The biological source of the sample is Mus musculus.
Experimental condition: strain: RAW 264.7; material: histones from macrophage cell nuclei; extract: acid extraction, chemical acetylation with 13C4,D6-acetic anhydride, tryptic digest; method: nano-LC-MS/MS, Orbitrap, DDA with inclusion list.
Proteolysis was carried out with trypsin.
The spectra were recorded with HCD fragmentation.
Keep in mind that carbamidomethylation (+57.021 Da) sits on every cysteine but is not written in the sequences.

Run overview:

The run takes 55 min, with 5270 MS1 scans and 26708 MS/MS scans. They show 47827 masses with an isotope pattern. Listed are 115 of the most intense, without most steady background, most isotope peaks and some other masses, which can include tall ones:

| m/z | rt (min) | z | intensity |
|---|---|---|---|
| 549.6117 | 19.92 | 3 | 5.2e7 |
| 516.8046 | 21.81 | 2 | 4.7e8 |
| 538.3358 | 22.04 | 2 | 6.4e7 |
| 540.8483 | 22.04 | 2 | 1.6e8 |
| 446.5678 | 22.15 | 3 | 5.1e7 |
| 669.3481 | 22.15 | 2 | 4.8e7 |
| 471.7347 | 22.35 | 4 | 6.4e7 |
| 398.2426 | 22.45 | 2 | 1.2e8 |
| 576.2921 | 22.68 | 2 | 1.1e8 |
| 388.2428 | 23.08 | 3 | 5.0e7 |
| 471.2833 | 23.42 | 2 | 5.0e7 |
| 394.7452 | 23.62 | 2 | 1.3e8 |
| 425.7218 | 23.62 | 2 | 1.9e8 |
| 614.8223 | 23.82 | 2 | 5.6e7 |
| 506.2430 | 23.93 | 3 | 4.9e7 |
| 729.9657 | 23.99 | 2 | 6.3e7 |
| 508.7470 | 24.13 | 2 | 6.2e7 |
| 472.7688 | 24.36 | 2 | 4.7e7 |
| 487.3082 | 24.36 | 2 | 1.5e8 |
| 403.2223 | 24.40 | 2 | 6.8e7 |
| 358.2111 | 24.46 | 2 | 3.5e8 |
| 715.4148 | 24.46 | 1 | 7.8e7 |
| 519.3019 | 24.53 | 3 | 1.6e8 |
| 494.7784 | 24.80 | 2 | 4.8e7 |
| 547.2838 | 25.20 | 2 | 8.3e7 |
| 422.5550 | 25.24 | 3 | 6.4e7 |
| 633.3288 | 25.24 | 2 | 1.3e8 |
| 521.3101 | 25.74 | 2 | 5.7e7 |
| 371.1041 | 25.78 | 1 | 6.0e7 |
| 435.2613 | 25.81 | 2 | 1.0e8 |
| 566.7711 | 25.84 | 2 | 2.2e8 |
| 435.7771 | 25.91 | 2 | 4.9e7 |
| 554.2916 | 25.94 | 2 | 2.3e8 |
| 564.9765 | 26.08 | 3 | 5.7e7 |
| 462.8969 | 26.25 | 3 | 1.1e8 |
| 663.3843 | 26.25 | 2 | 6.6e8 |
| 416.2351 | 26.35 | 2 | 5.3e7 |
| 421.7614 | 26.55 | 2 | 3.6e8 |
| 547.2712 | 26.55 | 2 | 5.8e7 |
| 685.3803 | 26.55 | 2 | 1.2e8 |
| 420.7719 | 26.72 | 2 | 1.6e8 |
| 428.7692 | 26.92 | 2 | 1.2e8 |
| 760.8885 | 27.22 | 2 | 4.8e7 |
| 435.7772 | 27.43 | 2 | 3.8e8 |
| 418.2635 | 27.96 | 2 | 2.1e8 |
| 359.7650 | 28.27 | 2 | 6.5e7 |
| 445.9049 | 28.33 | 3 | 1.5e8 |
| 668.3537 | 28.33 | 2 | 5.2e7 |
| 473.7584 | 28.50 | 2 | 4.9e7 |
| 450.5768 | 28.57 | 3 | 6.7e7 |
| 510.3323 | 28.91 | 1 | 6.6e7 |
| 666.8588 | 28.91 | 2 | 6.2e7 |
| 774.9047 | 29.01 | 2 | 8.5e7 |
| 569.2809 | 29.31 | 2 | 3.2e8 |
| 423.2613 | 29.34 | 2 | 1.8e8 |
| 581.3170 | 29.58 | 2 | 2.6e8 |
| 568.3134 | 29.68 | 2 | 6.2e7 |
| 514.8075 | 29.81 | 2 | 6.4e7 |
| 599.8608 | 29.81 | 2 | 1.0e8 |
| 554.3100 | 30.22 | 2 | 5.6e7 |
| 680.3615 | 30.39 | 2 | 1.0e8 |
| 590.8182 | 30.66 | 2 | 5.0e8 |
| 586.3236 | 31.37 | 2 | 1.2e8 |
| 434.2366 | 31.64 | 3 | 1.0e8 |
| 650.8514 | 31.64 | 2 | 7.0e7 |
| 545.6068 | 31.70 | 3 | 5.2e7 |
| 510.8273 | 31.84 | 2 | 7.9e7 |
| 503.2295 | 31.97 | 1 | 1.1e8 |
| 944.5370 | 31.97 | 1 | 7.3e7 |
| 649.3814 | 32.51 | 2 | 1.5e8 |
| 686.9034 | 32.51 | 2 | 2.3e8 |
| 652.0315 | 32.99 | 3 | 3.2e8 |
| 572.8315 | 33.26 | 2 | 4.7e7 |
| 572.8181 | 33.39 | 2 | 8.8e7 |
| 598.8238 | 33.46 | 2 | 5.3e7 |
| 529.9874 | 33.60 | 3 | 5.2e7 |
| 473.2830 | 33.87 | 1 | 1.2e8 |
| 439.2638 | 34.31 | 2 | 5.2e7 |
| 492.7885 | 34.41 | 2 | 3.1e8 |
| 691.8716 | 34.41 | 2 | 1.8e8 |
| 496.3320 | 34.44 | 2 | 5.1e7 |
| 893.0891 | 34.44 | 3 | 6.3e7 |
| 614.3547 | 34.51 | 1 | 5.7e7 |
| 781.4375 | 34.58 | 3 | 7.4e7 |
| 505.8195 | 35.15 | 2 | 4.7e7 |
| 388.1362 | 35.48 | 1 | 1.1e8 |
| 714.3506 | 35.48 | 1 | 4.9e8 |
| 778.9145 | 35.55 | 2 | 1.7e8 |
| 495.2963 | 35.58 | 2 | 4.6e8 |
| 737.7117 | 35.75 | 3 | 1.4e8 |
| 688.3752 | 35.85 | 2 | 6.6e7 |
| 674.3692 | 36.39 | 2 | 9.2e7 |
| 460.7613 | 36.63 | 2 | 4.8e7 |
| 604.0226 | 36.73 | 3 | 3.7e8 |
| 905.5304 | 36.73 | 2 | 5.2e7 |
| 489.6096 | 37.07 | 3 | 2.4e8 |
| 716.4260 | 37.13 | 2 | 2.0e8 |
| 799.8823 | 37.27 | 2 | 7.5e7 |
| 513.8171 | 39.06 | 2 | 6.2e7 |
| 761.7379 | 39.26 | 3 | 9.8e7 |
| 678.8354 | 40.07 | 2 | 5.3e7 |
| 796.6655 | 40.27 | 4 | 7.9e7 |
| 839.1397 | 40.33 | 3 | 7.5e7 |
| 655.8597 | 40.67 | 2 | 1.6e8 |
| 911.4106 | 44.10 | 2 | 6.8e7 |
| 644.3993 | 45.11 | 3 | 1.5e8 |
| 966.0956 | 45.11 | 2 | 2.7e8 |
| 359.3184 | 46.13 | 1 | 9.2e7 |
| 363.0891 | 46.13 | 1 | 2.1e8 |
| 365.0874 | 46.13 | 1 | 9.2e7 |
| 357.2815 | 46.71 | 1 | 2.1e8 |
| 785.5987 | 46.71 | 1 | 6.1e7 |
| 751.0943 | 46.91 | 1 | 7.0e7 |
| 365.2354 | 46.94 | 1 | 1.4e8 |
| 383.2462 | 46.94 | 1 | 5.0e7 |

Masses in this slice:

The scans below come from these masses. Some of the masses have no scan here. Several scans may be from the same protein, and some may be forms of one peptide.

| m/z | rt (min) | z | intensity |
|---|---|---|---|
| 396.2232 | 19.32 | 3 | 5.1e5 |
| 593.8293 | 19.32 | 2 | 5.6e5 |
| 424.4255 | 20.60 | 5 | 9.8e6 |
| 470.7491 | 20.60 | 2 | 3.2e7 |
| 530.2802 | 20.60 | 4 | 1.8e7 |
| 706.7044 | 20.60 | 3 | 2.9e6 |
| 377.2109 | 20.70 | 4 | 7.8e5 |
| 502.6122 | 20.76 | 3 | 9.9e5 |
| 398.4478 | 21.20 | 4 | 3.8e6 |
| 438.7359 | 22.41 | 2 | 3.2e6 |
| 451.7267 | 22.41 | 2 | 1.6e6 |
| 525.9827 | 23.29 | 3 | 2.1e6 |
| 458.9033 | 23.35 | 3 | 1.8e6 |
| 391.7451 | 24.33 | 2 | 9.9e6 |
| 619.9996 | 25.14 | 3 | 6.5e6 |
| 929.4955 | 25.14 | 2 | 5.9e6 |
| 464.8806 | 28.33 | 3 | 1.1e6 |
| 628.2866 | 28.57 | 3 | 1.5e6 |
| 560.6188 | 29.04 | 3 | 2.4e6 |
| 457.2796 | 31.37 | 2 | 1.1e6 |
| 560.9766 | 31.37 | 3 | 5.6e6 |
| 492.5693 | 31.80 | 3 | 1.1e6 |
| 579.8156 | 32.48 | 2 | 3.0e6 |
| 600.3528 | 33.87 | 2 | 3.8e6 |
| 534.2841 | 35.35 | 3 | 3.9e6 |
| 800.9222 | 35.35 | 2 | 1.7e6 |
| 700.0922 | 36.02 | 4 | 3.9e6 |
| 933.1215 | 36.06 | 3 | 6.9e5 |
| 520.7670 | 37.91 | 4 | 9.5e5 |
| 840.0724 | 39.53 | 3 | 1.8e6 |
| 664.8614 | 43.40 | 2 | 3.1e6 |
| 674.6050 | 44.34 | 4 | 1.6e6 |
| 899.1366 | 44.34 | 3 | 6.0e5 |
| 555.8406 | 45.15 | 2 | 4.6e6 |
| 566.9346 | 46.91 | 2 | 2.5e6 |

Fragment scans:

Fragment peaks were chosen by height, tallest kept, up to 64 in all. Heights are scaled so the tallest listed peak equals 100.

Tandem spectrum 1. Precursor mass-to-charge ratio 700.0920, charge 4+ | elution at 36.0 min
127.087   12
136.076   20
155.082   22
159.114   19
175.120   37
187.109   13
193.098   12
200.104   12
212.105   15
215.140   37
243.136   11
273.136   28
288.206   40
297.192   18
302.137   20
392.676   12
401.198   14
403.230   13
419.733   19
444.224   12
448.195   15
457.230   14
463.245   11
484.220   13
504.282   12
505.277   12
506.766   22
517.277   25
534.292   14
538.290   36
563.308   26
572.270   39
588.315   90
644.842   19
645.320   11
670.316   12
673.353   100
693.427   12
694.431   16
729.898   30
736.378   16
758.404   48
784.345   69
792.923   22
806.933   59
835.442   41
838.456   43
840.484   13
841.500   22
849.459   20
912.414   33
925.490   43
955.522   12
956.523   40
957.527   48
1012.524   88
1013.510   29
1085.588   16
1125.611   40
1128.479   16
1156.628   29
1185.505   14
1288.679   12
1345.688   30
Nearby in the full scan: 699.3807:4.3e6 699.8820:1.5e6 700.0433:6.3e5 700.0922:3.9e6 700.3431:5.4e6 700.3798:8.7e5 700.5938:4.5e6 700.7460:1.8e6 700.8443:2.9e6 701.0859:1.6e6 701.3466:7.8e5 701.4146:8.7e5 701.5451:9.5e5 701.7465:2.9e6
Match: NWRDPDQTDGPGLGYLSSHIANVER
Certainty: near certain, 99%
Fragment assignments: 175.120 = y1; 403.230 = y3; 517.277 = y4; 588.315 = y5; 838.456 = y7; 419.733 = y7++; 925.490 = y8; 463.245 = y8++; 1012.524 = y9; 506.766 = y9++; 1125.611 = y10; 563.308 = y10++; 1288.679 = y11; 644.842 = y11++; 1345.688 = y12; 673.353 = y12++; 729.898 = y13++; 758.404 = y14++; 806.933 = y15++; 538.290 = y15+++; 835.442 = y16++; 457.230 = b3; 572.270 = b4; 784.345 = b6; 392.676 = b6++; 912.414 = b7; 1128.479 = b9; 1185.505 = b10; 448.195 = b7-NH3++; 273.136 = a2; 127.087 = internal-GP-CO; 155.082 = internal-GP; 212.105 = internal-GPG; 484.220 = internal-RDPD; 136.076 = imm. Y

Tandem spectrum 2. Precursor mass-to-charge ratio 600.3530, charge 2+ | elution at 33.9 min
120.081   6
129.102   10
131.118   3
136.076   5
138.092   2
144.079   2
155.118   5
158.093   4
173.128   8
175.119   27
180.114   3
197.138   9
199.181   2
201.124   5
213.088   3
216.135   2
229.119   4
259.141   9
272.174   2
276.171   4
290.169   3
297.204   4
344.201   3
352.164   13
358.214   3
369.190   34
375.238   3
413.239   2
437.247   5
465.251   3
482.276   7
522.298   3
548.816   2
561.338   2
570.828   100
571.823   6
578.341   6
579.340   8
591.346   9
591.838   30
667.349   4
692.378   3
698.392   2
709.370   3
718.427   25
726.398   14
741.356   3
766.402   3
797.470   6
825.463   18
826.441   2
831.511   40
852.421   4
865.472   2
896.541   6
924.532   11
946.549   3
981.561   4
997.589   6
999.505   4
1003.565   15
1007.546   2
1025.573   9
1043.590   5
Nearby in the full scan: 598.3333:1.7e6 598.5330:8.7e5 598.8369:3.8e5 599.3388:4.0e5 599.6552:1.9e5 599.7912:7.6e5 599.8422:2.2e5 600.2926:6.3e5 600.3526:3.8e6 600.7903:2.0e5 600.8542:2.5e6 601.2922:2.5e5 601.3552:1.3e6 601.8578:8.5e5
Match: KFVLHEATVR
Certainty: long shot, 35%
Close rivals: KVFLHEATVR (long shot, 35%)
Fragment assignments, taking the likeliest candidate: 175.119 = y1; 924.532 = y8; 276.171 = b2; 375.238 = b3; 825.463 = b7; 413.239 = b7++; 1025.573 = b9; 158.093 = y1-NH3; 259.141 = b2-NH3; 358.214 = b3-NH3; 797.470 = a7; 997.589 = a9; 591.346 = p-H2O++; 591.838 = p-NH3++; 120.081 = imm. F

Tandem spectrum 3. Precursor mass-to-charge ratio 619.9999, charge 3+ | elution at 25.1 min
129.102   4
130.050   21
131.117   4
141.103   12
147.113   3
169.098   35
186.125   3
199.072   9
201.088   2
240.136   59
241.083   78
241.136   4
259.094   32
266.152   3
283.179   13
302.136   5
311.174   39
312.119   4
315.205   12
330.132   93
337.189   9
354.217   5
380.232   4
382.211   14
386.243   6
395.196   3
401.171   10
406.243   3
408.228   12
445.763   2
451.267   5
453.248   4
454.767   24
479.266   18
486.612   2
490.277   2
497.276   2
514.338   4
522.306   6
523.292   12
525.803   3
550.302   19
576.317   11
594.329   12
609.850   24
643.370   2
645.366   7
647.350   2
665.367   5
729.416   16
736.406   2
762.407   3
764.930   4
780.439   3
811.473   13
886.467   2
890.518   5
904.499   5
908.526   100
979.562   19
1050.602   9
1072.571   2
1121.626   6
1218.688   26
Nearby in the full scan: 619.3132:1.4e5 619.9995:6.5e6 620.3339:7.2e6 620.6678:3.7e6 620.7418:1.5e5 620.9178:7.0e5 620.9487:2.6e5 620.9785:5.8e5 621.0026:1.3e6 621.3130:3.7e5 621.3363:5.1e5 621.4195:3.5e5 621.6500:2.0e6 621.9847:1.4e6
Match: [+42.0106]-SEAAPAAPAAAPPAEKAPAK
Certainty: near certain, 99%
Fragment assignments: 147.113 = y1; 315.205 = y3; 386.243 = y4; 514.338 = y5; 811.473 = y8; 406.243 = y8++; 908.526 = y9; 454.767 = y9++; 979.562 = y10; 1050.602 = y11; 525.803 = y11++; 1121.626 = y12; 1218.688 = y13; 609.850 = y13++; 645.366 = y14++; 729.416 = y16++; 764.930 = y17++; 130.050 = b1; 259.094 = b2; 330.132 = b3; 401.171 = b4; 129.102 = y1-H2O; 890.518 = y9-H2O; 445.763 = y9-H2O++; 241.083 = b2-H2O; 312.119 = b3-H2O; 302.136 = a3; 141.103 = internal-AP-CO; 169.098 = internal-AP; 201.088 = internal-EA; 240.136 = internal-AAP; 266.152 = internal-APP; 311.174 = internal-AAPA; 337.189 = internal-PAAP; 395.196 = internal-PPAE; 408.228 = internal-PAAPA; 479.266 = internal-PAAPAA; 497.276 = internal-PAEKA; 523.292 = internal-PPAEK; 594.329 = internal-PPAEKA

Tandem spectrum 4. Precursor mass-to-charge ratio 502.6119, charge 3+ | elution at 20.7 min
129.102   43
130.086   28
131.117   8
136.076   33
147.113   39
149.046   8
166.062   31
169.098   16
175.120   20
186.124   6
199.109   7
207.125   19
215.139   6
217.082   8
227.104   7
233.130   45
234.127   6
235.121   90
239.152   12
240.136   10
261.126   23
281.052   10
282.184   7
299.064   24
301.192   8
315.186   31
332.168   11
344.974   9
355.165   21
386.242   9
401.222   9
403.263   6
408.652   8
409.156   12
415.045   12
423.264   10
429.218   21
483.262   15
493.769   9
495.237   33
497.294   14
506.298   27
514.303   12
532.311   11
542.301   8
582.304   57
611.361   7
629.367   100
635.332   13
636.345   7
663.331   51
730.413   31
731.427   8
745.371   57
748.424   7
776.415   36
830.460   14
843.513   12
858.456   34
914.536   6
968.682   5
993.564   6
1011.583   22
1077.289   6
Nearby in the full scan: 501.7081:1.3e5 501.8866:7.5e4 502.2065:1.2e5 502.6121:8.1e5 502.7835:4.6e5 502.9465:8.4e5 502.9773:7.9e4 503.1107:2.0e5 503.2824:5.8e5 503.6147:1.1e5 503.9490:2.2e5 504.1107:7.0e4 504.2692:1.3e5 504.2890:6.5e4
Match: PHPYPALTPEQKK
Certainty: near certain, 99%
Fragment assignments: 147.113 = y1; 403.263 = y3; 532.311 = y4; 629.367 = y5; 315.186 = y5++; 730.413 = y6; 914.536 = y8; 1011.583 = y9; 506.298 = y9++; 235.121 = b2; 332.168 = b3; 495.237 = b4; 663.331 = b6; 776.415 = b7; 129.102 = y1-H2O; 130.086 = y1-NH3; 386.242 = y3-NH3; 514.303 = y4-H2O; 611.361 = y5-H2O; 993.564 = y9-H2O; 497.294 = y9-H2O++; 207.125 = a2; 635.332 = a6; 169.098 = internal-PA; 199.109 = internal-TP; 215.139 = internal-LT; 227.104 = internal-PE; 233.130 = internal-PY-CO; 261.126 = internal-PY; 282.184 = internal-PAL; 355.165 = internal-PEQ; 429.218 = internal-PYPA; 483.262 = internal-PEQK; 542.301 = internal-PYPAL; 136.076 = imm. Y

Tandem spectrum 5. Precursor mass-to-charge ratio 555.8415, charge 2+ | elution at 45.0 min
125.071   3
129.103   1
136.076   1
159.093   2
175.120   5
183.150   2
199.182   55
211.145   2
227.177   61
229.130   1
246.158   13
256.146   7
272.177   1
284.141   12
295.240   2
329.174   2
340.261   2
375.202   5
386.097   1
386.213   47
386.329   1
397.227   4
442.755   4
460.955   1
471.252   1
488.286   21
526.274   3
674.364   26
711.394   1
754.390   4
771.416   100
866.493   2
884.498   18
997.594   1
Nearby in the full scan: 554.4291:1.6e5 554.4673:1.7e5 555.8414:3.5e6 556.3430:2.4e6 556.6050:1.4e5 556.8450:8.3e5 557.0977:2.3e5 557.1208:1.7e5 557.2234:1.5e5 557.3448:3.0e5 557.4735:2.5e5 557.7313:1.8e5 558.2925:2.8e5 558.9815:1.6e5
Match: LLLPWLEAR
Certainty: near certain, 99%
Fragment assignments: 175.120 = y1; 246.158 = y2; 375.202 = y3; 488.286 = y4; 674.364 = y5; 771.416 = y6; 386.213 = y6++; 884.498 = y7; 442.755 = y7++; 997.594 = y8; 227.177 = b2; 340.261 = b3; 229.130 = y2-NH3; 329.174 = y5-NH3++; 754.390 = y6-NH3; 866.493 = y7-H2O; 199.182 = a2; 183.150 = internal-LP-CO; 211.145 = internal-LP; 256.146 = internal-PW-CO; 284.141 = internal-PW; 397.227 = internal-LPW; 159.093 = imm. W

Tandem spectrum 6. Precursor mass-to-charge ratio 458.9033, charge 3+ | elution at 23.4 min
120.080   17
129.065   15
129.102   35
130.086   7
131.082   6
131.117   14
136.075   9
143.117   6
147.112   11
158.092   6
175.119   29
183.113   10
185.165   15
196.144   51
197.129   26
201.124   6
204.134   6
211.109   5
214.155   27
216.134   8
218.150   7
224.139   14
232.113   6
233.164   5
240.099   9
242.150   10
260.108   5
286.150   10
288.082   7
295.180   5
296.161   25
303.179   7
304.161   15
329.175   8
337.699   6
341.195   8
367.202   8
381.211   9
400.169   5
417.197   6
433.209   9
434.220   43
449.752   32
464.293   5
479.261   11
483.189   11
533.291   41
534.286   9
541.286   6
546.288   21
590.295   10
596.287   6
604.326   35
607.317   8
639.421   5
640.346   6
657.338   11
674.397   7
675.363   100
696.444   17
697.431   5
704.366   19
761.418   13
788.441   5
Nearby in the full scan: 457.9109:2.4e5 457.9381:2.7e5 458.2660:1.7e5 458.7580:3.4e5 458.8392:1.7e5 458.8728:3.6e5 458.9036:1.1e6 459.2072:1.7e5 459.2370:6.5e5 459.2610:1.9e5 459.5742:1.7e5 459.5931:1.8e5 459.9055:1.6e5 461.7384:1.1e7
Match: QQEDISKLEER
Certainty: near certain, 99%
Fragment assignments: 175.119 = y1; 304.161 = y2; 433.209 = y3; 546.288 = y4; 337.699 = y5++; 761.418 = y6; 381.211 = y6++; 158.092 = y1-NH3; 286.150 = y2-H2O; 240.099 = b2-NH3; 483.189 = b4-H2O

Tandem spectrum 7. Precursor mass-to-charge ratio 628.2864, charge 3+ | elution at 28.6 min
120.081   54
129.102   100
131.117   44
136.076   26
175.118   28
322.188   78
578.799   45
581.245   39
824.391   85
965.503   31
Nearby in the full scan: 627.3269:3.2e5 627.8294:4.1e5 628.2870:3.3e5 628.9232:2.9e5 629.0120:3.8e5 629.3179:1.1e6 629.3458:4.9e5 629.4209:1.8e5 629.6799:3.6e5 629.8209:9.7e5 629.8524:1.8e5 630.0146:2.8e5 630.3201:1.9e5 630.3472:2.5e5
Match: KKASEDESDLEDEEEK as its M+2 isotope
Certainty: toss-up, 45%
Fragment assignments: 129.102 = b2++

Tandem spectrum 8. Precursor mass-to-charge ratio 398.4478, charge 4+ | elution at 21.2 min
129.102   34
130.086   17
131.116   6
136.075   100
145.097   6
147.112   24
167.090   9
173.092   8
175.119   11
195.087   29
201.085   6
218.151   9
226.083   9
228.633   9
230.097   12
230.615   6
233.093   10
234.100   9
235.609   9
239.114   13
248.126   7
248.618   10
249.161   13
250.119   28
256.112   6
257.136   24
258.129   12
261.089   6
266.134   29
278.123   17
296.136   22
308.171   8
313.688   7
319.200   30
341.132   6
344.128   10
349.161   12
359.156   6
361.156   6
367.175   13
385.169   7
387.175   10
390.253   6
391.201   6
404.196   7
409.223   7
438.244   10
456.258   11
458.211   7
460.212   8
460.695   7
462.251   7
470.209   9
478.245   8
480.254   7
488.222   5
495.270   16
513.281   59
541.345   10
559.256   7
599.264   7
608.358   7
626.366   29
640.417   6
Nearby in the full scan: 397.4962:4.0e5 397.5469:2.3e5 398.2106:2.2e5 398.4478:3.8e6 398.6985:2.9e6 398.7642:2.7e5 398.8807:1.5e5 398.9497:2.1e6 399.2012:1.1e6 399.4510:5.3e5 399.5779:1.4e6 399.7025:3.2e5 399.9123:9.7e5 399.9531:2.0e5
Match: M[+15.9949]KE[-18.0106]TAENYLGHTAK
Certainty: toss-up, 45%
Close rivals: M[+15.9949]KET[-18.0106]AENYLGHTAK (long shot, 35%)
Fragment assignments, taking the likeliest candidate: 147.112 = y1; 218.151 = y2; 319.200 = y3; 456.258 = y4; 228.633 = y4++; 513.281 = y5; 626.366 = y6; 313.688 = y6++; 387.175 = b3; 488.222 = b4; 559.256 = b5; 129.102 = y1-H2O; 130.086 = y1-NH3; 438.244 = y4-H2O; 495.270 = y5-H2O; 608.358 = y6-H2O; 258.129 = b2-H2O; 470.209 = b4-H2O; 235.609 = b4-H2O++; 145.097 = internal-TA-CO; 173.092 = internal-TA; 195.087 = internal-GH; 239.114 = internal-HT; 296.136 = internal-GHT; 367.175 = internal-GHTA; 391.201 = internal-NYL; 409.223 = internal-LGHT; 136.075 = imm. Y

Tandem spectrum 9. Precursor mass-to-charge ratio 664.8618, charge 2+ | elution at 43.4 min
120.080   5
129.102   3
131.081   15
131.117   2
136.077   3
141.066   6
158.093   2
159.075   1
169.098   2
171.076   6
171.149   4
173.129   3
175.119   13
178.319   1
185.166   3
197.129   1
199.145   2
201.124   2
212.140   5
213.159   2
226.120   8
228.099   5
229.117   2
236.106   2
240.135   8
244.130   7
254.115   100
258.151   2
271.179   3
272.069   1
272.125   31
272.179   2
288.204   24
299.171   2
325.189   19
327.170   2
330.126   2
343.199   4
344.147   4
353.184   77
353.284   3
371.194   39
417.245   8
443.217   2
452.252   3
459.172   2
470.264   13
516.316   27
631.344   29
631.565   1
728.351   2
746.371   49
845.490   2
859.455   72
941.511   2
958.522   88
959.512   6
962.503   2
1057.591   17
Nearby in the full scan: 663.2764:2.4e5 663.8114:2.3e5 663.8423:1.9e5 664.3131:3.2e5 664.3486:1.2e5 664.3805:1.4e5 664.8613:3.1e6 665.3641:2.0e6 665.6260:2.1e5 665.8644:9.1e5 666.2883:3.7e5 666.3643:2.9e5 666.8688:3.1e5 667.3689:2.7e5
Match: [+42.0106]-AGTVVLDDVELR
Certainty: near certain, 99%
Fragment assignments: 175.119 = y1; 288.204 = y2; 417.245 = y3; 516.316 = y4; 631.344 = y5; 746.371 = y6; 859.455 = y7; 958.522 = y8; 1057.591 = y9; 171.076 = b2; 272.125 = b3; 371.194 = b4; 470.264 = b5; 158.093 = y1-NH3; 271.179 = y2-NH3; 254.115 = b3-H2O; 353.184 = b4-H2O; 452.252 = b5-H2O; 244.130 = a3; 343.199 = a4; 131.081 = internal-GT-CO; 141.066 = internal-GT-H2O; 159.075 = internal-GT; 171.149 = internal-VV-CO; 173.129 = internal-TV-CO; 185.166 = internal-VL-CO; 199.145 = internal-VV; 201.124 = internal-TV; 213.159 = internal-VL; 229.117 = internal-LD; 344.147 = internal-LDD; 443.217 = internal-VLDD; 459.172 = internal-DDVE

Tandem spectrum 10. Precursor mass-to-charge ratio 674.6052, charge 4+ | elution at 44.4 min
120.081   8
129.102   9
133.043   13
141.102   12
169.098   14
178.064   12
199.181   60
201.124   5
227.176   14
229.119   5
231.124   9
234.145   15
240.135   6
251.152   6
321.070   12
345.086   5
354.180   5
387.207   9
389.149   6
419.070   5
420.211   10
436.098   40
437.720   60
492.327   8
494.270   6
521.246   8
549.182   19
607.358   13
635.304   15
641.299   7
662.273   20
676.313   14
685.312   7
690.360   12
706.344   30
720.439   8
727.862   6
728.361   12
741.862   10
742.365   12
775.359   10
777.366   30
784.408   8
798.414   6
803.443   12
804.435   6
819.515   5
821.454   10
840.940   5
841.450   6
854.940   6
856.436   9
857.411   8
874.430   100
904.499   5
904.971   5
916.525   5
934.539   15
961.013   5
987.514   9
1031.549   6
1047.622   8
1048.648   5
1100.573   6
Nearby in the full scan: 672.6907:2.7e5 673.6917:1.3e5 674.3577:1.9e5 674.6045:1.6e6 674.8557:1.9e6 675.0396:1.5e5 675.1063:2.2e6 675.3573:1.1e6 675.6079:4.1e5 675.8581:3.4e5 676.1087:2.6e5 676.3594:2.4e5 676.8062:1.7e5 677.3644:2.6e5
Match: LICCDILDVLDKHLIPAANTGESK
Certainty: near certain, 99%
Fragment assignments: 234.145 = y2; 420.211 = y4; 635.304 = y6; 706.344 = y7; 777.366 = y8; 874.430 = y9; 437.720 = y9++; 987.514 = y10; 494.270 = y14+++; 904.499 = y17++; 961.013 = y18++; 227.176 = b2; 387.207 = b3; 662.273 = b5; 775.359 = b6; 798.414 = b13++; 854.940 = b14++; 129.102 = y1-H2O; 856.436 = y9-H2O; 857.411 = y9-NH3; 199.181 = a2; 141.102 = internal-PA-CO; 169.098 = internal-PA; 201.124 = internal-DI-CO; 229.119 = internal-DI; 240.135 = internal-PAA; 251.152 = internal-HL; 321.070 = internal-CC; 354.180 = internal-PAAN; 389.149 = internal-CDI; 436.098 = internal-CCD; 549.182 = internal-ICCD; 133.043 = imm. C(cam)

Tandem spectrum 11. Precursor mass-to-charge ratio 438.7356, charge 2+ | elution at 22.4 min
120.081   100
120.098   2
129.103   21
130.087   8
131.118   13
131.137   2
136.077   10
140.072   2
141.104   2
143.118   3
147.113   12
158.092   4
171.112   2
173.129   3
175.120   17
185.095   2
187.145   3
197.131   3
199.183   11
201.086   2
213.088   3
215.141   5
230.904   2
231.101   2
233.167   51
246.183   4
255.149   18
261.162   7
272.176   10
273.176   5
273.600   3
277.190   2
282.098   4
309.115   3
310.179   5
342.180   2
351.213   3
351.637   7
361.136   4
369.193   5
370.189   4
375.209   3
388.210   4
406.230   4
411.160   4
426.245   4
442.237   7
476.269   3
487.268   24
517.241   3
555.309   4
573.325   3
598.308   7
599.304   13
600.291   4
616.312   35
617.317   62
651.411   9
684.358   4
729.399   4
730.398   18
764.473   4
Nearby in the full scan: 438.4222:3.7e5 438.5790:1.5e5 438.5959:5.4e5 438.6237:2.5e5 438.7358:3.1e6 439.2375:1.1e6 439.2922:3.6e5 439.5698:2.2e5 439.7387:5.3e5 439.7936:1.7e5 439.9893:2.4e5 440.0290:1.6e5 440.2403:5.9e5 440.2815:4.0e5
Match: FLETNPR
Certainty: very likely, 95%
Fragment assignments: 175.120 = y1; 272.176 = y2; 487.268 = y4; 616.312 = y5; 729.399 = y6; 261.162 = b2; 158.092 = y1-NH3; 255.149 = y2-NH3; 369.193 = y3-NH3; 598.308 = y5-H2O; 233.167 = a2; 213.088 = internal-ET-H2O; 231.101 = internal-ET; 120.081 = imm. F

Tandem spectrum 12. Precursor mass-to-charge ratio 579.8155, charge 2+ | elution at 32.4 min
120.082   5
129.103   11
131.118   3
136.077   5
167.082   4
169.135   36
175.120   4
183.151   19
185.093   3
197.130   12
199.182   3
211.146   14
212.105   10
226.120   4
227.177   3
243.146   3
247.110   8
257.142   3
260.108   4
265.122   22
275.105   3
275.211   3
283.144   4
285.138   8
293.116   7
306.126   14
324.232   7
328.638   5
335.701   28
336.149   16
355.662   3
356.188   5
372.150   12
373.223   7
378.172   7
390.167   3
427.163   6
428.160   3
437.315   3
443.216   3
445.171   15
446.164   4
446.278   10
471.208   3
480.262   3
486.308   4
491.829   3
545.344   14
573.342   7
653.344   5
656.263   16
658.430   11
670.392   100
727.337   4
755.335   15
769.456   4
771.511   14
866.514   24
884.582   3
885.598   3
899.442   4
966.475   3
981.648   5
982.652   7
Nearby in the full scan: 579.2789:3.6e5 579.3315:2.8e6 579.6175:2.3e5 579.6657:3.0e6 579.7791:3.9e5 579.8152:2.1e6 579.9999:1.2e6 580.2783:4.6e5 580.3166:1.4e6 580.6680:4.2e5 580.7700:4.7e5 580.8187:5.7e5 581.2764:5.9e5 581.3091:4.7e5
Match: EYPVPSLPTR
Certainty: near certain, 99%
Fragment assignments: 175.120 = y1; 373.223 = y3; 486.308 = y4; 573.342 = y5; 670.392 = y6; 335.701 = y6++; 769.456 = y7; 866.514 = y8; 293.116 = b2; 390.167 = b3; 275.105 = b2-H2O; 265.122 = a2; 136.077 = imm. Y

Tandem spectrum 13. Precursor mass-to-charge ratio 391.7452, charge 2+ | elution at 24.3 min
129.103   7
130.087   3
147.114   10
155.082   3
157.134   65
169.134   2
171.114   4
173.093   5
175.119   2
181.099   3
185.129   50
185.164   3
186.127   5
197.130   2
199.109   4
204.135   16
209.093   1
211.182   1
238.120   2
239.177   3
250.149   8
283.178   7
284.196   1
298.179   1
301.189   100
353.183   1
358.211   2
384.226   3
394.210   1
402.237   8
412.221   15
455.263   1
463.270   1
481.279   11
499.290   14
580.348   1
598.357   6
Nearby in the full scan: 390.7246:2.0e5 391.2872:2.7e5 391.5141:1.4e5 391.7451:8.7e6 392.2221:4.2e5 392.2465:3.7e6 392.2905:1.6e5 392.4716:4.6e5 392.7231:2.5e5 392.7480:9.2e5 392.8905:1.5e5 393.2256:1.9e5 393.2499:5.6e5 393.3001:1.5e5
Match: ALVPTPGK
Certainty: near certain, 99%
Fragment assignments: 147.114 = y1; 204.135 = y2; 301.189 = y3; 402.237 = y4; 499.290 = y5; 250.149 = y5++; 598.357 = y6; 185.129 = b2; 284.196 = b3; 129.103 = y1-H2O; 130.087 = y1-NH3; 283.178 = y3-H2O; 384.226 = y4-H2O; 481.279 = y5-H2O; 580.348 = y6-H2O; 157.134 = a2; 155.082 = internal-PG; 169.134 = internal-VP-CO; 171.114 = internal-PT-CO; 181.099 = internal-PT-H2O; 197.130 = internal-VP; 199.109 = internal-PT; 298.179 = internal-VPT; 353.183 = internal-PTPG

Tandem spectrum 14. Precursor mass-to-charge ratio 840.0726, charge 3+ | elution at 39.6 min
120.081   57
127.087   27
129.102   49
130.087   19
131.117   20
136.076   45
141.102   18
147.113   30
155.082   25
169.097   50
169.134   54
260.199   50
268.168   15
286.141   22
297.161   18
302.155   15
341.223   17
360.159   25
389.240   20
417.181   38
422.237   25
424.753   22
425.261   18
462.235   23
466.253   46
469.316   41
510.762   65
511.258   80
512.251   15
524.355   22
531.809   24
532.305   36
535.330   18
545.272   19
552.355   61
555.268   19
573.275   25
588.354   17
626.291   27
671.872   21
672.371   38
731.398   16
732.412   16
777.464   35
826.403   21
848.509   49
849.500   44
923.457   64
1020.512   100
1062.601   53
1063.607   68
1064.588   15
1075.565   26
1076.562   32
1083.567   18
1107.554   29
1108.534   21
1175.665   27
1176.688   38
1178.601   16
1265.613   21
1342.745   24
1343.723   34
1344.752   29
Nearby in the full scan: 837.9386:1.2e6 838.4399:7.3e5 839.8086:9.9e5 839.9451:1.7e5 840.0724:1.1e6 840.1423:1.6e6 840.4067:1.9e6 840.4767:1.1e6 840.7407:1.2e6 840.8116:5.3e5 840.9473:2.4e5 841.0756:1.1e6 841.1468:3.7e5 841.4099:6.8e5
Match: GPFDGVPTTAYFSASPPSLCPHGR
Certainty: very likely, 90%
Fragment assignments: 466.253 = y4; 626.291 = y5; 826.403 = y7; 923.457 = y8; 462.235 = y8++; 1020.512 = y9; 510.762 = y9++; 1107.554 = y10; 1178.601 = y11; 1265.613 = y12; 155.082 = b2; 302.155 = b3; 417.181 = b4; 573.275 = b6; 545.272 = y10-H2O++; 555.268 = b6-H2O; 127.087 = a2; 360.159 = internal-PFD; 120.081 = imm. F; 136.076 = imm. Y; 511.258 = y9++ isotope

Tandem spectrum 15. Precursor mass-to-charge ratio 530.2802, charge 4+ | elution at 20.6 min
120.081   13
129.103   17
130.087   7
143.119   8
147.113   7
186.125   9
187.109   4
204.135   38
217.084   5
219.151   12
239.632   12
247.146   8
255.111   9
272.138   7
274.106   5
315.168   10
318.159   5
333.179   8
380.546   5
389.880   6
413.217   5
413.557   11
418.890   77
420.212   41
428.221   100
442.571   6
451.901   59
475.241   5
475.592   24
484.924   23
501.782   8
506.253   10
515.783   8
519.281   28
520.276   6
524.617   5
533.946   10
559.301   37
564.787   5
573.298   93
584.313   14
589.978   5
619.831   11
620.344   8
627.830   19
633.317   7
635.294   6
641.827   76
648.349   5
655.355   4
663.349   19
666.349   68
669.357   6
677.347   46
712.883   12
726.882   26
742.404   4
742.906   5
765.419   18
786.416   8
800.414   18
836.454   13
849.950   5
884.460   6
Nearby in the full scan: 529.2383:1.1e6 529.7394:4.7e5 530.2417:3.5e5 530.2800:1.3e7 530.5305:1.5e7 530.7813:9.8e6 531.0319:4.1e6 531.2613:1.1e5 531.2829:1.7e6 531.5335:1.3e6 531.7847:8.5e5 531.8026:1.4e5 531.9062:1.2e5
Match: DRPHEGTRPVHAVFVSEGK
Certainty: near certain, 99%
Fragment assignments: 147.113 = y1; 204.135 = y2; 333.179 = y3; 420.212 = y4; 519.281 = y5; 666.349 = y6; 765.419 = y7; 836.454 = y8; 742.404 = y14++; 272.138 = b2; 506.253 = b4; 635.294 = b5; 475.241 = b8++; 573.298 = b10++; 641.827 = b11++; 428.221 = b11+++; 677.347 = b12++; 451.901 = b12+++; 726.882 = b13++; 484.924 = b13+++; 800.414 = b14++; 533.946 = b14+++; 849.950 = b15++; 129.103 = y1-H2O; 130.087 = y1-NH3; 186.125 = y2-H2O; 187.109 = y2-NH3; 315.168 = y3-H2O; 255.111 = b2-NH3; 564.787 = b10-NH3++; 633.317 = b11-NH3++; 884.460 = b16-H2O++; 217.084 = internal-SE; 219.151 = internal-VF-CO; 247.146 = internal-VF; 274.106 = internal-SEG; 120.081 = imm. F; 742.906 = y14++ isotope

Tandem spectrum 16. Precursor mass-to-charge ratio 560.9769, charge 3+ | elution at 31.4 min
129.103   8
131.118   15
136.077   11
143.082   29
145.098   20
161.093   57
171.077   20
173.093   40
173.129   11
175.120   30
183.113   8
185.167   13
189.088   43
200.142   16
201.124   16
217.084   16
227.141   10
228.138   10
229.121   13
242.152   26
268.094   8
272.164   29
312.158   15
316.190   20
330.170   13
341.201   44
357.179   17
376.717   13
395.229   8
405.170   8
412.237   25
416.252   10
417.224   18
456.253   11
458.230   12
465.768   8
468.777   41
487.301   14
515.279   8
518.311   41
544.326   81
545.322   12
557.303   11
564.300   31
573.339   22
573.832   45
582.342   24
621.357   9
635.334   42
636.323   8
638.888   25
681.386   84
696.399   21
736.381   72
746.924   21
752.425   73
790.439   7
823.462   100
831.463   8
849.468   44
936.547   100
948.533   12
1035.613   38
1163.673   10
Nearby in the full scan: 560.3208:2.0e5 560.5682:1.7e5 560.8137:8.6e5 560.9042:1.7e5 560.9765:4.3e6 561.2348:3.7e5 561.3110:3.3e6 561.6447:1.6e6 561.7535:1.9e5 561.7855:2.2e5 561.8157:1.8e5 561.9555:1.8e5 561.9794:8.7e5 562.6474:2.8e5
Match: TSTDLQVLAAHGAQIR
Certainty: near certain, 99%
Fragment assignments: 175.120 = y1; 487.301 = y4; 544.326 = y5; 681.386 = y6; 341.201 = y6++; 752.425 = y7; 376.717 = y7++; 823.462 = y8; 412.237 = y8++; 936.547 = y9; 468.777 = y9++; 1035.613 = y10; 518.311 = y10++; 1163.673 = y11; 582.342 = y11++; 638.888 = y12++; 696.399 = y13++; 746.924 = y14++; 790.439 = y15++; 189.088 = b2; 405.170 = b4; 573.832 = y11-NH3++; 171.077 = b2-H2O; 161.093 = a2; 143.082 = internal-AA; 200.142 = internal-QV-CO; 201.124 = internal-DL-CO; 217.084 = internal-TD; 228.138 = internal-QV; 229.121 = internal-DL; 242.152 = internal-LQ; 312.158 = internal-TDL-H2O; 330.170 = internal-TDL; 357.179 = internal-DLQ; 456.253 = internal-DLQV; 458.230 = internal-TDLQ

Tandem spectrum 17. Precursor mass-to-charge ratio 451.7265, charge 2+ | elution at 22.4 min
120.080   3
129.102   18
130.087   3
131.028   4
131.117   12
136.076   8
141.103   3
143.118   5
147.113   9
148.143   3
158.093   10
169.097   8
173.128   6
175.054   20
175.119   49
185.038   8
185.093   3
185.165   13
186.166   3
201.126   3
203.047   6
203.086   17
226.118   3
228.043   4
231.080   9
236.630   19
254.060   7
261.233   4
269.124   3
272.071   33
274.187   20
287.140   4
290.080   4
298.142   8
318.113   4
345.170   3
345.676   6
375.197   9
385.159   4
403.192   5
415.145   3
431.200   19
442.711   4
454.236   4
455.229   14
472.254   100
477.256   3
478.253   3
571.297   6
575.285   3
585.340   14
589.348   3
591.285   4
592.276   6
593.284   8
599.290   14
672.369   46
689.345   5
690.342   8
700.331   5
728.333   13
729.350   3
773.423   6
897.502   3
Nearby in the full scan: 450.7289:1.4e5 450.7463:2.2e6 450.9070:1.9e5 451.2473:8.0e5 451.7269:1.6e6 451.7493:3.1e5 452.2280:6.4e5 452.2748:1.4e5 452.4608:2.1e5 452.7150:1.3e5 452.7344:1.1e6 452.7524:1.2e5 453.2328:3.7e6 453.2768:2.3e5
Match: M[+15.9949]T[-18.0106]SLPAER
Certainty: very likely, 90%
Fragment assignments: 175.119 = y1; 375.197 = y3; 472.254 = y4; 236.630 = y4++; 585.340 = y5; 672.369 = y6; 231.080 = b2; 318.113 = b3; 431.200 = b4; 599.290 = b6; 728.333 = b7; 158.093 = y1-NH3; 287.140 = y2-NH3; 454.236 = y4-H2O; 455.229 = y4-NH3; 203.086 = a2; 571.297 = a6; 700.331 = a7; 442.711 = p-H2O++; 141.103 = internal-PA-CO; 169.097 = internal-PA; 173.128 = internal-SL-CO; 201.126 = internal-SL; 298.142 = internal-PAE

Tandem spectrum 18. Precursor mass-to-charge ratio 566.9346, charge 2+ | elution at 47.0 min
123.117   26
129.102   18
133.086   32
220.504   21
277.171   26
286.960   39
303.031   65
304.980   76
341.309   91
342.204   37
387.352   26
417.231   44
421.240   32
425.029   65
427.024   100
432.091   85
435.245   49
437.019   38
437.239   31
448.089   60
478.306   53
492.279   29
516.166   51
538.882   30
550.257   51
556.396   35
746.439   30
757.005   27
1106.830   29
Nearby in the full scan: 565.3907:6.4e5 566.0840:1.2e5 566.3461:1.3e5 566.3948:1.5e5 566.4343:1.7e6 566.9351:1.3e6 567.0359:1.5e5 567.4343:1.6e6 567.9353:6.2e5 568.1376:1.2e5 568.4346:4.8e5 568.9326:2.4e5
Match: unknown

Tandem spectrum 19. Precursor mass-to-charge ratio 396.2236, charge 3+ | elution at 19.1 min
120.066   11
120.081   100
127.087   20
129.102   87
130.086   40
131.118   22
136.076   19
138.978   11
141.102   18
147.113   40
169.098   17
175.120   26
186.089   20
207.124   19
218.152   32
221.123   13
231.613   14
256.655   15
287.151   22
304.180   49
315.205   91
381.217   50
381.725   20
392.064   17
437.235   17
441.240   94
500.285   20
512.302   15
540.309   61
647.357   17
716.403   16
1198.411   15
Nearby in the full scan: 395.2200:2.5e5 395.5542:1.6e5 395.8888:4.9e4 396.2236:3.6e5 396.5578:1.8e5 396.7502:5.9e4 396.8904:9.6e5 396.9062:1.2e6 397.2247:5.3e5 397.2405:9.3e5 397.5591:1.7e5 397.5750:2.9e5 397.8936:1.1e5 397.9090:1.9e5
Match: FRHVFGQPAK
Certainty: near certain, 99%
Fragment assignments: 147.113 = y1; 218.152 = y2; 315.205 = y3; 500.285 = y5; 647.357 = y6; 304.180 = b2; 441.240 = b3; 221.123 = b3++; 540.309 = b4; 129.102 = y1-H2O; 130.086 = y1-NH3; 287.151 = b2-NH3; 141.102 = internal-PA-CO; 169.098 = internal-PA; 186.089 = internal-GQ; 120.081 = imm. F

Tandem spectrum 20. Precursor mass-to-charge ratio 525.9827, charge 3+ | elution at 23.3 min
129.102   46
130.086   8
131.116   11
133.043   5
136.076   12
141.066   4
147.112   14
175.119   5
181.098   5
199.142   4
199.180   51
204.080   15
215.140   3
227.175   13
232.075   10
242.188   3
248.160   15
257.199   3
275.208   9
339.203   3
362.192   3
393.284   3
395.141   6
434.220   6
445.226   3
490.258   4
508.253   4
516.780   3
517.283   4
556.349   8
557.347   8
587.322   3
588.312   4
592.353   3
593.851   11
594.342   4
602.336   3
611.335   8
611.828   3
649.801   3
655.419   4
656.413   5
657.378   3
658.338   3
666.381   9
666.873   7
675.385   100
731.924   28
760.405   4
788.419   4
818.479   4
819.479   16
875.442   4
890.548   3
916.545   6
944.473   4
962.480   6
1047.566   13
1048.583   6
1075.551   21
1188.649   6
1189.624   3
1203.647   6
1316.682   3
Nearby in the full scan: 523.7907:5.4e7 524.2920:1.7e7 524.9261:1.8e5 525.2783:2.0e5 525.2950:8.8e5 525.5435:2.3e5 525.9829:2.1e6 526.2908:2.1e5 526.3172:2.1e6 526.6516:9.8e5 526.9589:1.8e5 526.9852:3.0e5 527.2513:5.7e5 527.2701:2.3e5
Match: LLYNRPGTVSSLKK
Certainty: near certain, 99%
Fragment assignments: 147.112 = y1; 275.208 = y2; 819.479 = y8; 916.545 = y9; 593.851 = y11++; 675.385 = y12++; 731.924 = y13++; 227.175 = b2; 1188.649 = b11; 129.102 = y1-H2O; 130.086 = y1-NH3; 257.199 = y2-H2O; 666.381 = y12-H2O++; 666.873 = y12-NH3++; 199.180 = a2; 242.188 = internal-LK; 136.076 = imm. Y

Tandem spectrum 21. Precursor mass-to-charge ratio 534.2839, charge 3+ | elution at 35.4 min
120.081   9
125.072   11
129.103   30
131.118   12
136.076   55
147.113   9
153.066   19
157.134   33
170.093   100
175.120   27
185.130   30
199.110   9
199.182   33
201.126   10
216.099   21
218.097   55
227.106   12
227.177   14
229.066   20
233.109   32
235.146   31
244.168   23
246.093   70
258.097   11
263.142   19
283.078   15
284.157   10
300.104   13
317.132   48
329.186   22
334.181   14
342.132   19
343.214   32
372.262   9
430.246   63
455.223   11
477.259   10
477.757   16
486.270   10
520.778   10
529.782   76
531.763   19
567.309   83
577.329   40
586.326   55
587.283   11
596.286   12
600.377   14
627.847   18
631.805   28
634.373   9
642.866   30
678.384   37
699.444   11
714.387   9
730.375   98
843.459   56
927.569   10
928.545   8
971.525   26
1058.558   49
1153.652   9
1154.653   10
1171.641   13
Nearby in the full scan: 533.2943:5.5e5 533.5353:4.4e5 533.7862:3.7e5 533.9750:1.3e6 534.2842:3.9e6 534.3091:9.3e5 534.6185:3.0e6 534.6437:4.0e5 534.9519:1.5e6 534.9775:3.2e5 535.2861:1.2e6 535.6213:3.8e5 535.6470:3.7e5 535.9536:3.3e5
Match: NMALLSQLYHSPAR
Certainty: near certain, 99%
Fragment assignments: 175.120 = y1; 343.214 = y3; 430.246 = y4; 567.309 = y5; 284.157 = y5++; 730.375 = y6; 843.459 = y7; 971.525 = y8; 486.270 = y8++; 1058.558 = y9; 529.782 = y9++; 1171.641 = y10; 586.326 = y10++; 642.866 = y11++; 678.384 = y12++; 246.093 = b2; 317.132 = b3; 477.259 = y8-H2O++; 477.757 = y8-NH3++; 520.778 = y9-H2O++; 229.066 = b2-NH3; 300.104 = b3-NH3; 218.097 = a2; 157.134 = internal-AL-CO; 185.130 = internal-AL; 199.182 = internal-LL-CO; 201.126 = internal-LS; 216.099 = internal-SQ; 227.177 = internal-LL; 329.186 = internal-LSQ; 136.076 = imm. Y

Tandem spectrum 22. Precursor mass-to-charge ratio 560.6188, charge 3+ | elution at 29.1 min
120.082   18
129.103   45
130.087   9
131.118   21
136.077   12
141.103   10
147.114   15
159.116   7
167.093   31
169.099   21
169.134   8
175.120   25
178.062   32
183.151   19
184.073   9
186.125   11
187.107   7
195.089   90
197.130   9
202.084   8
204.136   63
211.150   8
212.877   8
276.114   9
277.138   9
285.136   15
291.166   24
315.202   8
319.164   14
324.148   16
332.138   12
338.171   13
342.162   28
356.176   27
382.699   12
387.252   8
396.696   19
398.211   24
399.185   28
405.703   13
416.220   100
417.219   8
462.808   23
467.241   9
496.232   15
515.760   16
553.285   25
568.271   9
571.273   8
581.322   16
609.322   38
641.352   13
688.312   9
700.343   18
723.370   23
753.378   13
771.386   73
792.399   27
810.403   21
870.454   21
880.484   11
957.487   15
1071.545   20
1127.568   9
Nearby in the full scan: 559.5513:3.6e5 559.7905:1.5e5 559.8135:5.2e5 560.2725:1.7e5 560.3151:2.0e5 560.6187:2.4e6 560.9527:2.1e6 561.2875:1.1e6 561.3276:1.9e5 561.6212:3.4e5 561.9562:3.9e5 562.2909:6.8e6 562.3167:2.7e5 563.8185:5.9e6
Match: GHFGPINSVAFHPDGK
Certainty: near certain, 99%
Fragment assignments: 147.114 = y1; 204.136 = y2; 319.164 = y3; 416.220 = y4; 553.285 = y5; 277.138 = y5++; 700.343 = y6; 771.386 = y7; 870.454 = y8; 957.487 = y9; 1071.545 = y10; 641.352 = y12++; 195.089 = b2; 342.162 = b3; 399.185 = b4; 496.232 = b5; 609.322 = b6; 723.370 = b7; 810.403 = b8; 405.703 = b8++; 1127.568 = b11; 129.103 = y1-H2O; 130.087 = y1-NH3; 186.125 = y2-H2O; 187.107 = y2-NH3; 398.211 = y4-H2O; 753.378 = y7-H2O; 324.148 = b3-H2O; 792.399 = b8-H2O; 396.696 = b8-H2O++; 167.093 = a2; 581.322 = a6; 184.073 = internal-NS-H2O; 202.084 = internal-NS; 285.136 = internal-HF; 356.176 = internal-AFH; 120.082 = imm. F

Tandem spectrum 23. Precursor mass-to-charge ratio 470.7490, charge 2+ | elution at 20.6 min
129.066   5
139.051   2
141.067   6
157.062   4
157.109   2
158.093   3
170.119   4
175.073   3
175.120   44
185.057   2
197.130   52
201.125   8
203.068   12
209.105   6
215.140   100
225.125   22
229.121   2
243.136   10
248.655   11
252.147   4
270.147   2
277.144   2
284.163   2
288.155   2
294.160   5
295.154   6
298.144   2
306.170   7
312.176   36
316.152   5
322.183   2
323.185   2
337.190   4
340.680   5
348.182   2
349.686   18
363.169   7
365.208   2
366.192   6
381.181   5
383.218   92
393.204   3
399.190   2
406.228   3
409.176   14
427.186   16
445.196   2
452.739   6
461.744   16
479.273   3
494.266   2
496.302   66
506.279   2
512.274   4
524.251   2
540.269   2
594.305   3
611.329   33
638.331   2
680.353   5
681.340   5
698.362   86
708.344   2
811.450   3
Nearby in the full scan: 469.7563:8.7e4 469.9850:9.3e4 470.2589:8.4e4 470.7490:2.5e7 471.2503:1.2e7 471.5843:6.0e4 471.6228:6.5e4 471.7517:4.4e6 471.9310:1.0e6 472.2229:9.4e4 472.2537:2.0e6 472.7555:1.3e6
Match: ELSDIAHR
Certainty: near certain, 99%
Fragment assignments: 175.120 = y1; 383.218 = y3; 496.302 = y4; 248.655 = y4++; 611.329 = y5; 306.170 = y5++; 698.362 = y6; 349.686 = y6++; 811.450 = y7; 406.228 = y7++; 243.136 = b2; 445.196 = b4; 157.109 = y1-H2O; 158.093 = y1-NH3; 295.154 = y2-NH3; 365.208 = y3-H2O; 366.192 = y3-NH3; 479.273 = y4-NH3; 594.305 = y5-NH3; 680.353 = y6-H2O; 681.340 = y6-NH3; 340.680 = y6-H2O++; 225.125 = b2-H2O; 427.186 = b4-H2O; 540.269 = b5-H2O; 215.140 = a2; 461.744 = p-H2O++; 175.073 = internal-SD-CO; 185.057 = internal-SD-H2O; 201.125 = internal-LS; 203.068 = internal-SD; 209.105 = internal-AH; 229.121 = internal-DI; 298.144 = internal-LSD-H2O; 316.152 = internal-LSD

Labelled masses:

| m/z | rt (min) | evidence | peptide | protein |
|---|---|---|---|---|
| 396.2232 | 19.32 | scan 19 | FRHVFGQPAK | Coro1a |
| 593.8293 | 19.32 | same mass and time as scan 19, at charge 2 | FRHVFGQPAK | Coro1a |
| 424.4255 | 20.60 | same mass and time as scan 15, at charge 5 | DRPHEGTRPVHAVFVSEGK | Coro1a |
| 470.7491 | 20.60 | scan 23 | ELSDIAHR | Aldoa |
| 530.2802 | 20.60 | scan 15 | DRPHEGTRPVHAVFVSEGK | Coro1a |
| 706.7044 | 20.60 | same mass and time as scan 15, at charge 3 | DRPHEGTRPVHAVFVSEGK | Coro1a |
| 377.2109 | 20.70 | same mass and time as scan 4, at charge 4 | PHPYPALTPEQKK | Aldoa |
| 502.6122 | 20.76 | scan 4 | PHPYPALTPEQKK | Aldoa |
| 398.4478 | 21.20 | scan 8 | M[+15.9949]KE[-18.0106]TAENYLGHTAK (only a guess) | Hspa9, if the peptide is right |
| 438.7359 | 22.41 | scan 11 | FLETNPR | Cth |
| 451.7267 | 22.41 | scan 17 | M[+15.9949]T[-18.0106]SLPAER | Nmt1 |
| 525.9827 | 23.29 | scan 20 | LLYNRPGTVSSLKK | Dek |
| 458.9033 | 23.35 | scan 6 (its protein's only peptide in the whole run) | QQEDISKLEER | Msr1 (rests on one peptide) |
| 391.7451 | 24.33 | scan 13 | ALVPTPGK | Ncl |
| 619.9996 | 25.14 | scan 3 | [+42.0106]-SEAAPAAPAAAPPAEKAPAK | H1-2 |
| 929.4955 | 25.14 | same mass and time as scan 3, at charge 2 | [+42.0106]-SEAAPAAPAAAPPAEKAPAK | H1-2 |
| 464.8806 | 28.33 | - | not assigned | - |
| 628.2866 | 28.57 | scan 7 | KKASEDESDLEDEEEK as its M+2 isotope (only a guess) | Mcm3, if the peptide is right |
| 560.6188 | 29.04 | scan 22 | GHFGPINSVAFHPDGK | Eif3i |
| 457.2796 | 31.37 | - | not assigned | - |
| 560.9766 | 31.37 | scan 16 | TSTDLQVLAAHGAQIR | Pld4 |
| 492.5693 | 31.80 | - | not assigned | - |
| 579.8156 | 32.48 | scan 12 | EYPVPSLPTR | Hcls1 |
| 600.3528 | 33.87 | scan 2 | KFVLHEATVR (only a guess) | - |
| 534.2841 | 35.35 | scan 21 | NMALLSQLYHSPAR | Elavl1 |
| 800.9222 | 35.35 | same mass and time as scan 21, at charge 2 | NMALLSQLYHSPAR | Elavl1 |
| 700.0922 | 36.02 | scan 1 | NWRDPDQTDGPGLGYLSSHIANVER | Gsn |
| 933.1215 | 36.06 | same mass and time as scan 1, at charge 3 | NWRDPDQTDGPGLGYLSSHIANVER | Gsn |
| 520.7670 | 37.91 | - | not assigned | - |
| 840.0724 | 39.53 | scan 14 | GPFDGVPTTAYFSASPPSLCPHGR | Pld4 |
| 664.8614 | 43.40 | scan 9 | [+42.0106]-AGTVVLDDVELR | Mcm3 |
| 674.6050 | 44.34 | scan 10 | LICCDILDVLDKHLIPAANTGESK | Ywhae |
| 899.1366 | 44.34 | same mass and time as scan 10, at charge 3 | LICCDILDVLDKHLIPAANTGESK | Ywhae |
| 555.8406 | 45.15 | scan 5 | LLLPWLEAR | Cltc |
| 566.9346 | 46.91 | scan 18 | not assigned | - |

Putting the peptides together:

- Scans 4 and 23: 2 peptides of Fructose-bisphosphate aldolase A (Aldoa, P05064). These scans cover residues 2-22 of its 364 residues.
- Scans 14 and 16: 2 peptides of 5'-3' exonuclease PLD4 (Pld4, Q8BG07). These scans cover residues 184-199 and 292-315 of its 503 residues.
- Scans 15 and 19: 2 peptides of Coronin-1A (Coro1a, O89053). These scans cover residues 11-20 and 215-233 of its 461 residues.